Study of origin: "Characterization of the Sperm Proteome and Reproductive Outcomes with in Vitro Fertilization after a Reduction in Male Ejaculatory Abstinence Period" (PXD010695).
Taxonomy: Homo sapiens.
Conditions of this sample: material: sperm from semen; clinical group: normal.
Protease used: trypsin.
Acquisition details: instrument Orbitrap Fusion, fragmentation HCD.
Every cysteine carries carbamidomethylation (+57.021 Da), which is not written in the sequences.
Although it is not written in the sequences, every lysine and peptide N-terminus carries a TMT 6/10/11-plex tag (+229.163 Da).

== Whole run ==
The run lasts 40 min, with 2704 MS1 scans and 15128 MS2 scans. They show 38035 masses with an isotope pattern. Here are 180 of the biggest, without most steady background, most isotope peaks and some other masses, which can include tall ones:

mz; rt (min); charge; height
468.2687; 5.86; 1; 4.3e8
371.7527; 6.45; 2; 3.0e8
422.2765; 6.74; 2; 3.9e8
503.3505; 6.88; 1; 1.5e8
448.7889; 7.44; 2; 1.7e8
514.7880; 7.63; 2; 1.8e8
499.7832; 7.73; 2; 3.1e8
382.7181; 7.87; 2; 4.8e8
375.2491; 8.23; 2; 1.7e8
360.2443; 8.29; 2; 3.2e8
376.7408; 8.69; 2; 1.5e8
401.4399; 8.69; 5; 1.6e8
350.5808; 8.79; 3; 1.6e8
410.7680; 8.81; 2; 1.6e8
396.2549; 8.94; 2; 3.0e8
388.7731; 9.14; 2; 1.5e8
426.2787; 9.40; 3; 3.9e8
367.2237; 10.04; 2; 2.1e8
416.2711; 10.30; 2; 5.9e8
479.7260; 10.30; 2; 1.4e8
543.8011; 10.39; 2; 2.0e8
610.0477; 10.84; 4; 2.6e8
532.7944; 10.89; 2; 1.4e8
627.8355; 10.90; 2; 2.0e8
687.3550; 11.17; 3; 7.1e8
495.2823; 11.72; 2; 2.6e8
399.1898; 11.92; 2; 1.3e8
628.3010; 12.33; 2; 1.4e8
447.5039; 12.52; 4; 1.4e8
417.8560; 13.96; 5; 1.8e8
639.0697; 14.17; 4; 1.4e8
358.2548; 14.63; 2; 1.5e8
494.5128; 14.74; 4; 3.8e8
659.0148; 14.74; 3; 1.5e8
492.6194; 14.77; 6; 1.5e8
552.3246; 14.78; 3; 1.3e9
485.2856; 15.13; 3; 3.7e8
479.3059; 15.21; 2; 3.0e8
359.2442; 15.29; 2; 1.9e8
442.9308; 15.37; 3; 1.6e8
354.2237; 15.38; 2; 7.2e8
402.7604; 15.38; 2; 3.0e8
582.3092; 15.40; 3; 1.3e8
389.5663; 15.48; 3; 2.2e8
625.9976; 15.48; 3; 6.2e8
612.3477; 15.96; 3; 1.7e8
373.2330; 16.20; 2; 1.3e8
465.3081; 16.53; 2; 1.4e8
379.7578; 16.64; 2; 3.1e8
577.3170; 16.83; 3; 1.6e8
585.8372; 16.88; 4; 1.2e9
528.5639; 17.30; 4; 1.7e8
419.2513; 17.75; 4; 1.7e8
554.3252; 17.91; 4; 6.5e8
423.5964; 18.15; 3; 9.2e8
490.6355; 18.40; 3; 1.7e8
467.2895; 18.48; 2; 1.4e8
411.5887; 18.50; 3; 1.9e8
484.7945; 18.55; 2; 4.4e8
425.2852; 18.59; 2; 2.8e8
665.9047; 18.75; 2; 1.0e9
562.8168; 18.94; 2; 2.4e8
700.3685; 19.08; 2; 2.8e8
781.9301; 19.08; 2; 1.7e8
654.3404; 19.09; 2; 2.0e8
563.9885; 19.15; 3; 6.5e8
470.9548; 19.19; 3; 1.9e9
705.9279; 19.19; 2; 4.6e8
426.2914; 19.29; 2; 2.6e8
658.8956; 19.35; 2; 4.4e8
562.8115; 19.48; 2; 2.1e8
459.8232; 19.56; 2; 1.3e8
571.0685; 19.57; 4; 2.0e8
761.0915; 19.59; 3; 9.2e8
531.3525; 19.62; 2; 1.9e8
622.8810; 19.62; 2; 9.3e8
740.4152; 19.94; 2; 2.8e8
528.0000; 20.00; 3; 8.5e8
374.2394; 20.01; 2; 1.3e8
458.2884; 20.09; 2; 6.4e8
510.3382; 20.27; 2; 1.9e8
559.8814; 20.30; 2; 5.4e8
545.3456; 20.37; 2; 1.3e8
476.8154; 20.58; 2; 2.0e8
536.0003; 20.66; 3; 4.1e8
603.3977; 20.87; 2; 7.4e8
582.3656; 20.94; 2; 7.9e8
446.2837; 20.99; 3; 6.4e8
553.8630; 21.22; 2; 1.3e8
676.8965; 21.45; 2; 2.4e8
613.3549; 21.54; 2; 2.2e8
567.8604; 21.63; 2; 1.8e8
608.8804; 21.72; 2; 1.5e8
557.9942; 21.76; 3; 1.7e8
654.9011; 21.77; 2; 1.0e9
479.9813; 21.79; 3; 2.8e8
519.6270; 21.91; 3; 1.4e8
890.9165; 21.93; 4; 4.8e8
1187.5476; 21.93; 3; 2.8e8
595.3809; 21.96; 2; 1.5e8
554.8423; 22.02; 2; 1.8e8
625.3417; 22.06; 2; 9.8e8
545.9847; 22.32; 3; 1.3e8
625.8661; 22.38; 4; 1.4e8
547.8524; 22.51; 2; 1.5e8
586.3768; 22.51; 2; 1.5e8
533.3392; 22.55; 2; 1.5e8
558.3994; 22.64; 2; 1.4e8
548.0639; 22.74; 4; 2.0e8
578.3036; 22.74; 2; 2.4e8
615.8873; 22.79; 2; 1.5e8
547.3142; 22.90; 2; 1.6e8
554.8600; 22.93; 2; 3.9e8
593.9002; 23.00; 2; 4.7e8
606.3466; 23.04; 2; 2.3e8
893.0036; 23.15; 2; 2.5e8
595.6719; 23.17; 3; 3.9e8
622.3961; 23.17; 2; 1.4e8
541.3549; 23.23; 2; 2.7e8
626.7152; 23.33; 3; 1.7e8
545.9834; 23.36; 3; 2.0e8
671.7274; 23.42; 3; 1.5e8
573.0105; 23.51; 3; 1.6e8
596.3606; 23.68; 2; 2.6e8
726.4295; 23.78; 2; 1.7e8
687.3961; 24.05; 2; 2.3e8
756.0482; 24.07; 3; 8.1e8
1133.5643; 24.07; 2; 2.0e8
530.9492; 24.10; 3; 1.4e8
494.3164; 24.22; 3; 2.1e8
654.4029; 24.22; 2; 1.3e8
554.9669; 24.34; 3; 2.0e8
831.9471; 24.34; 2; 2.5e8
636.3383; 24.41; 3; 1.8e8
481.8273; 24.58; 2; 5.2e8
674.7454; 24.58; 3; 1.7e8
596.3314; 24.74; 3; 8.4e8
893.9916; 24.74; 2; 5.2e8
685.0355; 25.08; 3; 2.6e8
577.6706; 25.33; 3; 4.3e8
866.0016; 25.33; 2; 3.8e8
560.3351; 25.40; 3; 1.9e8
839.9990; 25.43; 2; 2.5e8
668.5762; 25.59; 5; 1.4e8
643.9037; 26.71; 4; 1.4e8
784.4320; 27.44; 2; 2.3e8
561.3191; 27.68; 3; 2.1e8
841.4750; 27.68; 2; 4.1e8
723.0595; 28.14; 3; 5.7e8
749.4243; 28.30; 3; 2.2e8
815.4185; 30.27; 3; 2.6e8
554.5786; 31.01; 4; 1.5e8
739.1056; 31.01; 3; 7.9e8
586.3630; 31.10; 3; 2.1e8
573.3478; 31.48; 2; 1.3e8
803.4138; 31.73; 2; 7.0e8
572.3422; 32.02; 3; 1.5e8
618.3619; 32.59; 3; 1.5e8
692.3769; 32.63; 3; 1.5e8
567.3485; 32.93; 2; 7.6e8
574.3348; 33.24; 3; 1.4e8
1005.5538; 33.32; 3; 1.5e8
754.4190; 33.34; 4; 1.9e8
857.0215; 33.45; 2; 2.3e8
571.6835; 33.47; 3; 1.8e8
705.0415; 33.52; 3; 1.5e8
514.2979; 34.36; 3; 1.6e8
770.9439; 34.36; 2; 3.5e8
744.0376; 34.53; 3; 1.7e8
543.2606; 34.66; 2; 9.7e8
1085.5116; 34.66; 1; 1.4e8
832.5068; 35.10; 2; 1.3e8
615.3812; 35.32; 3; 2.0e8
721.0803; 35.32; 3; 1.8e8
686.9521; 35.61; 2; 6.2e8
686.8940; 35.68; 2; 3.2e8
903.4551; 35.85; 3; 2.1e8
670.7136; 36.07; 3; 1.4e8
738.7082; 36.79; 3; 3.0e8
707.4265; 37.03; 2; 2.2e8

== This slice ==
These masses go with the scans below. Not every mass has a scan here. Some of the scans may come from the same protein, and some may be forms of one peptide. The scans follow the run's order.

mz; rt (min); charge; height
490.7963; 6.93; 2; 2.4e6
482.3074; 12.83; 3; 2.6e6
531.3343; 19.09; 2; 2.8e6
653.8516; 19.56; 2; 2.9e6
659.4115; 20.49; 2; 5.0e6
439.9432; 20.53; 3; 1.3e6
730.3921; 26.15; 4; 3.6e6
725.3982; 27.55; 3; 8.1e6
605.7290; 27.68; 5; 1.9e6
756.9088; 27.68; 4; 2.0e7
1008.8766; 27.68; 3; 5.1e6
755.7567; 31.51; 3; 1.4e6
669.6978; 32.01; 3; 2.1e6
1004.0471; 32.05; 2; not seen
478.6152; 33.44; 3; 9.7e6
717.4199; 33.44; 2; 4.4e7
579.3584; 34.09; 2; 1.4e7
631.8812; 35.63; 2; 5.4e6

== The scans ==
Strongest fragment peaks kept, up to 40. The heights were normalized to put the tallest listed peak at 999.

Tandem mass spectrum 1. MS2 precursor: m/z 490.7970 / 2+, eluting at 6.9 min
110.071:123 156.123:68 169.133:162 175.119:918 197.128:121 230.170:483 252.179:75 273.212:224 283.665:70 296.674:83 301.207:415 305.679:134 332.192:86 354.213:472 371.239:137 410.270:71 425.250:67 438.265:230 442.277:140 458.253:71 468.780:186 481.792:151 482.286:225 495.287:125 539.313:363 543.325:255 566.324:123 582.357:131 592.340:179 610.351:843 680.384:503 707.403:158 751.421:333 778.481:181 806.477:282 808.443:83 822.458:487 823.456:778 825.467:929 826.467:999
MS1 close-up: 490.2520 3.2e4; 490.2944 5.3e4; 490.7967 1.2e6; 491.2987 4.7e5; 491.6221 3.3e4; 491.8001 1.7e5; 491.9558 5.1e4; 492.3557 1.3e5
Matched peaks: y1 175.119, y3 371.239, y4 442.277, y5 543.325, y6 680.384, b1 301.207, b2 438.265, b3 539.313, b4 610.351, b4^2 305.679, b5 707.403, b6 806.477, y3-NH3 354.213, y4-NH3 425.250, b4-H2O 592.340, b4-H2O^2 296.674, a1 273.212, a2 410.270, a4 582.357, a6 778.481, precursor-H2O^2 481.792, precursor-NH3^2 482.286, int PV-CO 169.133, int PV 197.128, imm(H) 110.071, tag ion 230.170
Sequence: AHTAPVR
P(correct): 99%
Close rivals: none
Protein: POC1 centriolar protein homolog B (POC1B, Q8TC44)

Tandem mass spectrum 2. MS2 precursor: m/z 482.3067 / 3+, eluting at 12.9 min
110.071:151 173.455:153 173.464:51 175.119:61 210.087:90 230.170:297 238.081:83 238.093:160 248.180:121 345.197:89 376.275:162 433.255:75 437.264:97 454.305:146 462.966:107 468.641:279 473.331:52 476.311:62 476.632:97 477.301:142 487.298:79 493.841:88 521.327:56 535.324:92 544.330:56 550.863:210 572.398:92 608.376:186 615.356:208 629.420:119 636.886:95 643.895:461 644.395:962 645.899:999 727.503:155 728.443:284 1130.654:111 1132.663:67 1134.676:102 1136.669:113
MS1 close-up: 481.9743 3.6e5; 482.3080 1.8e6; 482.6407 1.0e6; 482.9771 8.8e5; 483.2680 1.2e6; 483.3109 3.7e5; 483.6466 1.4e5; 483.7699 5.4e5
Matched peaks: y1 376.275, y3 572.398, y4 629.420, y5^2 493.841, y6^2 550.863, b1 345.197, b4^2 437.264, b6^2 535.324, precursor-NH3^3 476.632, tag ion 230.170
Sequence: N[Deamidated]NKGPVK
P(correct): 98%
Close rivals: none
Protein: Protein disulfide-isomerase A4 (PDIA4, P13667)

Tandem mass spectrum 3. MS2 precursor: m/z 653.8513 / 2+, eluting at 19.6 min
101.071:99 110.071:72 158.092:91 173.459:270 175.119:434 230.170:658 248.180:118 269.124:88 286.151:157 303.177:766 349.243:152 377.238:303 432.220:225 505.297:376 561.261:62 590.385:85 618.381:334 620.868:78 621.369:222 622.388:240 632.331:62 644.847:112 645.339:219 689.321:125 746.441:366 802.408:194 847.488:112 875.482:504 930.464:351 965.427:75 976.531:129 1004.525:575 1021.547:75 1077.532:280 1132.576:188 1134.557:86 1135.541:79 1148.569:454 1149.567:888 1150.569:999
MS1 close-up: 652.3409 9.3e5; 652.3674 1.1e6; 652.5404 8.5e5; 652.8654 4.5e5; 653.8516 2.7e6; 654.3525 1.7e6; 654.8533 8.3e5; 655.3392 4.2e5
Matched peaks: y1 175.119, y2 303.177, y3 432.220, y4 561.261, y5 689.321, y6 802.408, y7 930.464, b1 377.238, b2 505.297, b3 618.381, b4 746.441, b5 875.482, b6 1004.525, b7 1132.576, y1-NH3 158.092, y2-NH3 286.151, a1 349.243, a3 590.385, a5 847.488, a6 976.531, precursor-H2O^2 644.847, precursor-NH3^2 645.339, imm(Q) 101.071, tag ion 230.170
Sequence: FQLQEEQR
P(correct): 99%
Close rivals: none
Protein: Uncharacterized protein C1orf185 (C1orf185, Q5T7R7)

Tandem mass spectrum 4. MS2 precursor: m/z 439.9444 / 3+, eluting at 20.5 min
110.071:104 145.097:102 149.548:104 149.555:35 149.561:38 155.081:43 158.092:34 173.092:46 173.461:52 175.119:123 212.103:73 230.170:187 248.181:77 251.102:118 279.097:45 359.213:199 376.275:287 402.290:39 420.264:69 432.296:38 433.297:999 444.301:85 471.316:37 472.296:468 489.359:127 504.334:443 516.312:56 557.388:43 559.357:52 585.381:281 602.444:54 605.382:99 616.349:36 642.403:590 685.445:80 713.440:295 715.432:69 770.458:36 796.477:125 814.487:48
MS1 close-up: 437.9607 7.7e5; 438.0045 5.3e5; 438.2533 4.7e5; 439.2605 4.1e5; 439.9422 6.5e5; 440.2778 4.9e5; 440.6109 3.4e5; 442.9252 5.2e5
Matched peaks: y1 376.275, y2 433.297, y3 504.334, y4 605.382, b1 359.213, b2 472.296, b3 585.381, b4 642.403, b5 713.440, b6 814.487, y6-H2O 715.432, b6-H2O 796.477, a2 444.301, a3 557.388, a5 685.445, int AT-CO 145.097, int AT-H2O 155.081, int AT 173.092, tag ion 230.170
Sequence: ELIGATAGK
P(correct): 99%
Close rivals: none
Protein: Argininosuccinate lyase (ASL, P04424)

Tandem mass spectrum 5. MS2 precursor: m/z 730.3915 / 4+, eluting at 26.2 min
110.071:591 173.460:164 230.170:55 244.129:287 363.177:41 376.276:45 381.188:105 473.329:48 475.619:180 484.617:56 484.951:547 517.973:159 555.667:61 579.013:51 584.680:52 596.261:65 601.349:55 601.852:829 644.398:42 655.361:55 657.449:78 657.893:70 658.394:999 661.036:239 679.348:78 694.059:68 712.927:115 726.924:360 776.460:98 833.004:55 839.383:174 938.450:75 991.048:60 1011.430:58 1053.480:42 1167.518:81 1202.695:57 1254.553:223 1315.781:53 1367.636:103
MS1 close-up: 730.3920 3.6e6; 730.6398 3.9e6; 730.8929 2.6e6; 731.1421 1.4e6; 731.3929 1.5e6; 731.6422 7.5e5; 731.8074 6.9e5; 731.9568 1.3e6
Matched peaks: nothing assigned
Sequence: none found

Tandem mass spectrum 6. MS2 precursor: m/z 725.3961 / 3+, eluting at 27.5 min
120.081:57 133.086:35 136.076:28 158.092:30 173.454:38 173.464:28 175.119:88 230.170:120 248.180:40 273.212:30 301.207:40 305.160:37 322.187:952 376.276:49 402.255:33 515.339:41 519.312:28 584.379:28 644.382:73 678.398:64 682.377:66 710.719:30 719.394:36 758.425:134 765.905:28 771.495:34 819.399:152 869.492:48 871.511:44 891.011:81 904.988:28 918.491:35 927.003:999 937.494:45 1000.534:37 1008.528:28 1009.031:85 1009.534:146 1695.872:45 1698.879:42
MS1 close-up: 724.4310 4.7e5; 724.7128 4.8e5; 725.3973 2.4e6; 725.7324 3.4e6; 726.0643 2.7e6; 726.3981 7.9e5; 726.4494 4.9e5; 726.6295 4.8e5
Matched peaks: y1 175.119, y2 322.187, y7 819.399, y13^2 765.905, y16^2 937.494, b1 301.207, b2 402.255, b3 515.339, b4 644.382, b5 758.425, b6 871.511, b10^2 678.398, b14^2 869.492, b15^2 927.003, b16^2 1000.534, y1-NH3 158.092, y2-NH3 305.160, b15-NH3^2 918.491, a1 273.212, precursor-H2O^3 719.394, imm(F) 120.081, tag ion 230.170
Sequence: ATLENITNLRPVGEDFR
P(correct): 99%
Close rivals: none
Protein: CXXC motif containing zinc binding protein (CZIB, Q9NWV4)

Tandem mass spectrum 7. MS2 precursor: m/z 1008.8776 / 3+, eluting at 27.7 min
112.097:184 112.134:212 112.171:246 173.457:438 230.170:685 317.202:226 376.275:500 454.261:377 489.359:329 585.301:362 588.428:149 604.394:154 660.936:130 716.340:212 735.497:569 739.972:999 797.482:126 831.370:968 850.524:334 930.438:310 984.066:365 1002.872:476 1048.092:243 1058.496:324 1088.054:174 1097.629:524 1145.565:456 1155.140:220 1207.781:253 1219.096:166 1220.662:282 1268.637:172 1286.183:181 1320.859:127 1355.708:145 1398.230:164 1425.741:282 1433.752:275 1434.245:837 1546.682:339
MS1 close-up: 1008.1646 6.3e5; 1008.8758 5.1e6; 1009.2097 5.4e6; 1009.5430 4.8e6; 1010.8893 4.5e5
Matched peaks: y1 376.275, y2 489.359, y3 588.428, y4 735.497, y5 850.524, y6 1207.781, y6^2 604.394, y7 1320.859, y7^2 660.936, y9^2 739.972, y10^2 797.482, y14^2 984.066, y15^2 1048.092, y16^2 1097.629, y17^2 1155.140, y18^2 1220.662, y19^2 1286.183, b1 317.202, b2 454.261, b3 585.301, b4 716.340, b5 831.370, b6 930.438, b7 1058.496, b12 1546.682, b16^2 1088.054, b17^2 1145.565, b18^2 1219.096, b19^2 1268.637, precursor-H2O^3 1002.872, tag ion 230.170
Sequence: SHMMDVQGSTQDSAIKDFVLK
P(correct): 99%
Close rivals: none
Protein: Protein disulfide-isomerase A4 (PDIA4, P13667)

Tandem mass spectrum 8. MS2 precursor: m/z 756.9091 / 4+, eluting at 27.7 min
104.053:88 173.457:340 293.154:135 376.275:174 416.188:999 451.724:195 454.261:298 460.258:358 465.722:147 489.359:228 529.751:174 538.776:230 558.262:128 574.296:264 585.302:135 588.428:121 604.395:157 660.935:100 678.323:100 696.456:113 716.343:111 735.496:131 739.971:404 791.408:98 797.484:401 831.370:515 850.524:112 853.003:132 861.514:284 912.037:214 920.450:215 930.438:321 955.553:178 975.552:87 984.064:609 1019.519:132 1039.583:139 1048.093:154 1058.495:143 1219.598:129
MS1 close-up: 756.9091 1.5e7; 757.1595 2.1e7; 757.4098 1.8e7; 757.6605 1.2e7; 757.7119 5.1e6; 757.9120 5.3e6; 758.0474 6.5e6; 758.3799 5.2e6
Same neutral mass as scan 7, at another charge and at about the same time. Recurring here: that scan's y4, y5, y6^2, y7^2, y9^2, y10^2, y14^2 and y15^2.
Matched peaks: y1 376.275, y2 489.359, y3 588.428, y4 735.496, y5 850.524, y6^2 604.395, y7^2 660.935, y8^2 696.456, y9^2 739.971, y10^2 797.484, y11^2 861.514, y12^2 912.037, y13^2 955.553, y14^2 984.064, y15^2 1048.093, b2 454.261, b3 585.302, b3^2 293.154, b4 716.343, b5 831.370, b5^2 416.188, b6 930.438, b6^2 465.722, b7 1058.495, b7^2 529.751, b8^2 558.262, y11-NH3^2 853.003, y14-NH3^2 975.552, y15-NH3^2 1039.583, imm(M) 104.053
Sequence: SHMMDVQGSTQDSAIKDFVLK
P(correct): 99%
Close rivals: none
Protein: Protein disulfide-isomerase A4 (PDIA4, P13667)

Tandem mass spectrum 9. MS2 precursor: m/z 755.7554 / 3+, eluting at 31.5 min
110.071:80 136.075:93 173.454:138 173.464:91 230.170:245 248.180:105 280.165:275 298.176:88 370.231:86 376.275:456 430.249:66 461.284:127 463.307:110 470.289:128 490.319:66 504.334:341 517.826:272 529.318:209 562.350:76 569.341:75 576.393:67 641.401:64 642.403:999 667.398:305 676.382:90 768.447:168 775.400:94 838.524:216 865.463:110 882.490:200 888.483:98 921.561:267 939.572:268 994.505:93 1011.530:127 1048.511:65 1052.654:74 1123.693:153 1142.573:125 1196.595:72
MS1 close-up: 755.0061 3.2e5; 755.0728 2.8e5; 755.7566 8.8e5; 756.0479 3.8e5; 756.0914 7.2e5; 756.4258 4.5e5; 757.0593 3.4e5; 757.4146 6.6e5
Matched peaks: y1 376.275, y2 504.334, y3 667.398, y4 768.447, y5 882.490, y6 1011.530, y7 1142.573, b2 430.249, b3 529.318, b4 642.403, b6 838.524, b7 939.572, b8 1052.654, b9 1123.693, y5-NH3 865.463, y6-NH3 994.505, b7-H2O 921.561, int PVT-H2O 280.165, int PVT 298.176, imm(Y) 136.075, tag ion 230.170
Sequence: AEVIPVTLAMENTYQK
P(correct): 99%
Close rivals: none
Protein: Very large A-kinase anchor protein (CRYBG3, Q68DQ2)

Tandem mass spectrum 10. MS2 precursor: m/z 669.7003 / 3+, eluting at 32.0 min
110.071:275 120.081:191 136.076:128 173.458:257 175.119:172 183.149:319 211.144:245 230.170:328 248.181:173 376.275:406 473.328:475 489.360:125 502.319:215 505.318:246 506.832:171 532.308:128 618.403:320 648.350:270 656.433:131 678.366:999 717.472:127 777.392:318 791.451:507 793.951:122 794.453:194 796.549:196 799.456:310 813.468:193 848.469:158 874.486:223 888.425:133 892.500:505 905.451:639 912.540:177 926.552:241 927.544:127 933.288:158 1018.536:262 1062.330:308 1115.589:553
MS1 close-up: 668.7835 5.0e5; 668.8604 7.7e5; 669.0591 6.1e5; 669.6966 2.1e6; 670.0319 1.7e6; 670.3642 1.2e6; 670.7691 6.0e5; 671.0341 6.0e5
Matched peaks: y1 175.119, y5 648.350, y6 777.392, y7 905.451, y8 1018.536, y9 1115.589, b4 678.366, b5 791.451, b6 892.500, y7-NH3 888.425, b6-H2O 874.486, int PL-CO 183.149, int PL 211.144, imm(Y) 136.076, tag ion 230.170
Sequence: YLGDLTPLQESCLIR
P(correct): 99%
Close rivals: none
Protein: SEC14-like protein 1 (SEC14L1, Q92503)

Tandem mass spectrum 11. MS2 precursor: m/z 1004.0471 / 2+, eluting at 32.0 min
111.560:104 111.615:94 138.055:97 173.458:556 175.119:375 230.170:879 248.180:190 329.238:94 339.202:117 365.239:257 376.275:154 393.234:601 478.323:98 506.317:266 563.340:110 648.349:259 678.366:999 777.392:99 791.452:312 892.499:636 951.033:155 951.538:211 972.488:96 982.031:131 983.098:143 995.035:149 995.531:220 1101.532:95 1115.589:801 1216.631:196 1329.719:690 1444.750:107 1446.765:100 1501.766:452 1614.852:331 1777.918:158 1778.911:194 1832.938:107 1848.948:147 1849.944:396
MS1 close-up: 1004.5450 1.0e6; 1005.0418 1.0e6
The same neutral mass as scan 10, at another charge and at about the same time. Shared peaks include that scan's b4, b5, b6, y1, y5, y6 and y9.
Matched peaks: y1 175.119, y5 648.349, y6 777.392, y9 1115.589, y10 1216.631, y11 1329.719, y12 1444.750, y13 1501.766, y14 1614.852, b1 393.234, b2 506.317, b3 563.340, b4 678.366, b5 791.452, b6 892.499, b11 1446.765, a1 365.239, a2 478.323, precursor-H2O^2 995.035, precursor-NH3^2 995.531, int PLQ 339.202, tag ion 230.170
Sequence: YLGDLTPLQESCLIR
P(correct): 99%
Close rivals: none
Protein: SEC14-like protein 1 (SEC14L1, Q92503)

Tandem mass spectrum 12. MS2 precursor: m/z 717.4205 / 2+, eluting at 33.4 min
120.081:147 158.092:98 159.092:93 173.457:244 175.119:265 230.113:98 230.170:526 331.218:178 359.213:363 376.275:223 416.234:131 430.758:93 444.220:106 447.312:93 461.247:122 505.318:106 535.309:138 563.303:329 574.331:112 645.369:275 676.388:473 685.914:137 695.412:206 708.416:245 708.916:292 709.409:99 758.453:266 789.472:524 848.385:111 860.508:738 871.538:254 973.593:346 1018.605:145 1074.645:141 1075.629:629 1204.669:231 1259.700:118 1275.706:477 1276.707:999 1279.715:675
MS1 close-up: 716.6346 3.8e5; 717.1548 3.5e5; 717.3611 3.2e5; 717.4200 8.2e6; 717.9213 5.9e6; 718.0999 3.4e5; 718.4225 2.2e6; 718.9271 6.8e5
Matched peaks: y1 175.119, y4 461.247, y5 574.331, y6 645.369, y7 758.453, y8 871.538, y9 1018.605, y10 1075.629, b1 359.213, b2 416.234, b3 563.303, b4 676.388, b5 789.472, b6 860.508, b7 973.593, b8 1074.645, y1-NH3 158.092, y4-NH3 444.220, a1 331.218, a3 535.309, precursor-H2O^2 708.416, int TQ 230.113, imm(F) 120.081, tag ion 230.170, precursor-H2O^2+i 708.916
Sequence: EGFLLALTQGR
P(correct): 99%
Close rivals: none
Protein: N-acetyl-D-glucosamine kinase (NAGK, Q9UJ70)

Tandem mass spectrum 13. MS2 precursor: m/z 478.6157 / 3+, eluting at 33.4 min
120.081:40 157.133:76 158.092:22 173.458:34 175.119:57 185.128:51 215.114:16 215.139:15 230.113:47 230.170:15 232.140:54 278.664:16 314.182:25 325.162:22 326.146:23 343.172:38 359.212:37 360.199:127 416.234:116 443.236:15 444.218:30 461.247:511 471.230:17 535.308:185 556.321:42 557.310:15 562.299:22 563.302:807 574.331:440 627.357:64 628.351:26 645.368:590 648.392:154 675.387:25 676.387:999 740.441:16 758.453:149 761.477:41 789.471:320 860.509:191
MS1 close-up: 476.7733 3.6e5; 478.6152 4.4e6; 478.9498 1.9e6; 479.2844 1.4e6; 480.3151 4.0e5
The same neutral mass as scan 12, at another charge and at about the same time. The peaks in common include that scan's b4, b5, b6, y1, y4, y5, y6 and y7.
Matched peaks: y1 175.119, y2 232.140, y3 360.199, y4 461.247, y5 574.331, y6 645.368, y7 758.453, b1 359.212, b2 416.234, b3 563.302, b4 676.387, b5 789.471, b6 860.509, y1-NH3 158.092, y2-NH3 215.114, y3-NH3 343.172, y4-H2O 443.236, y4-NH3 444.218, y5-H2O 556.321, y5-NH3 557.310, y5-H2O^2 278.664, y6-H2O 627.357, y6-H2O^2 314.182, y7-H2O 740.441, a3 535.308, a4 648.392, a5 761.477, int LA-CO 157.133, int LA 185.128, int LT 215.139, int TQ 230.113, imm(F) 120.081, tag ion 230.170
Sequence: EGFLLALTQGR
P(correct): 99%
Close rivals: none
Protein: N-acetyl-D-glucosamine kinase (NAGK, Q9UJ70)

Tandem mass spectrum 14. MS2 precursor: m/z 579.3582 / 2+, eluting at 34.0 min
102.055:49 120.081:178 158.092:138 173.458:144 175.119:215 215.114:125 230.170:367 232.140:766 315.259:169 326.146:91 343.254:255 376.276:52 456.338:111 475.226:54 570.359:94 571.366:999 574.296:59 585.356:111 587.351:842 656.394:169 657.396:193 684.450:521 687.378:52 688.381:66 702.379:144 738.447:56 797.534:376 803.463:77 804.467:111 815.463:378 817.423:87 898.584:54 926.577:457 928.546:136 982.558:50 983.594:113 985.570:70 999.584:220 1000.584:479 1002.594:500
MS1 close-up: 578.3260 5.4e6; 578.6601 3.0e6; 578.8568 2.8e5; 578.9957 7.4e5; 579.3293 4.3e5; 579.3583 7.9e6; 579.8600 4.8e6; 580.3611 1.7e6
Matched peaks: y1 175.119, y2 232.140, y5 587.351, y6 702.379, y7 815.463, b1 343.254, b2 456.338, b3 571.366, b4 684.450, b5 797.534, b6 926.577, b7 983.594, y1-NH3 158.092, y2-NH3 215.114, a1 315.259, a6 898.584, precursor-H2O^2 570.359, imm(E) 102.055, tag ion 230.170
Sequence: ILDLLEGR
P(correct): 99%
Close rivals: none
Protein: POC1 centriolar protein homolog B (POC1B, Q8TC44)
Further peaks fit a co-eluting peptide: NAGLAFIELVNEGR (3+, m/z 577.99): y4 475.226, y5 574.296, b4 585.356, b5 656.394, y6 687.378, b6 803.463

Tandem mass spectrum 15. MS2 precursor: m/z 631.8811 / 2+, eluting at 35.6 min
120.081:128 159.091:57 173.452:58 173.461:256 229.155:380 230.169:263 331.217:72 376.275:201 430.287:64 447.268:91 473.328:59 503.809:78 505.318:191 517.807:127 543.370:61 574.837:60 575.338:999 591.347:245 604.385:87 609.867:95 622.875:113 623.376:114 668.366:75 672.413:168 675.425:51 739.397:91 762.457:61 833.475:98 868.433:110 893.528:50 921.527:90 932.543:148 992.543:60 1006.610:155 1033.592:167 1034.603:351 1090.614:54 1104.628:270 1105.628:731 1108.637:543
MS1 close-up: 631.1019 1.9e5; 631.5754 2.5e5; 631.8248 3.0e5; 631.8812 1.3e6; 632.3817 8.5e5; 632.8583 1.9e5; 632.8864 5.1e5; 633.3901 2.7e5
Matched peaks: nothing assigned
Sequence: unidentified

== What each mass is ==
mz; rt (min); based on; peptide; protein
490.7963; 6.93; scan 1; AHTAPVR; POC1B
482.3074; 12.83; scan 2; N[Deamidated]NKGPVK; PDIA4
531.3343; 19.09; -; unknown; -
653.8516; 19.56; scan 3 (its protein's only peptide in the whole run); FQLQEEQR; C1orf185 (rests on one peptide)
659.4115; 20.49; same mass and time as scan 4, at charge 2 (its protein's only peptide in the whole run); ELIGATAGK; ASL (rests on one peptide)
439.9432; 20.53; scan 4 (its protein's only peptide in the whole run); ELIGATAGK; ASL (rests on one peptide)
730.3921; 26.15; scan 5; unknown; -
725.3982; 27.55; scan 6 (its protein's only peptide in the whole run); ATLENITNLRPVGEDFR; CZIB (rests on one peptide)
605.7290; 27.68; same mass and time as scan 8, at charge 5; SHMMDVQGSTQDSAIKDFVLK; PDIA4
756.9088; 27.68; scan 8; SHMMDVQGSTQDSAIKDFVLK; PDIA4
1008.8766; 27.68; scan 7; SHMMDVQGSTQDSAIKDFVLK; PDIA4
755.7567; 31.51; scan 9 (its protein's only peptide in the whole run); AEVIPVTLAMENTYQK; CRYBG3 (rests on one peptide)
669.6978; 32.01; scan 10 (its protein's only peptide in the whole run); YLGDLTPLQESCLIR; SEC14L1 (rests on one peptide)
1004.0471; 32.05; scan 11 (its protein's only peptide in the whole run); YLGDLTPLQESCLIR; SEC14L1 (rests on one peptide)
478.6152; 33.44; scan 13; EGFLLALTQGR; NAGK
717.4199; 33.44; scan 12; EGFLLALTQGR; NAGK
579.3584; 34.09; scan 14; ILDLLEGR; POC1B
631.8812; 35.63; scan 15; unknown; -

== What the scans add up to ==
- Scans 1 and 14: 2 peptides of POC1 centriolar protein homolog B (POC1B, Q8TC44). These scans cover residues 100-106 and 254-261 of its 478 residues.
- Scans 2, 7 and 8: 2 peptides of Protein disulfide-isomerase A4 (PDIA4, P13667). These scans cover residues 371-391 and 522-528 of its 645 residues.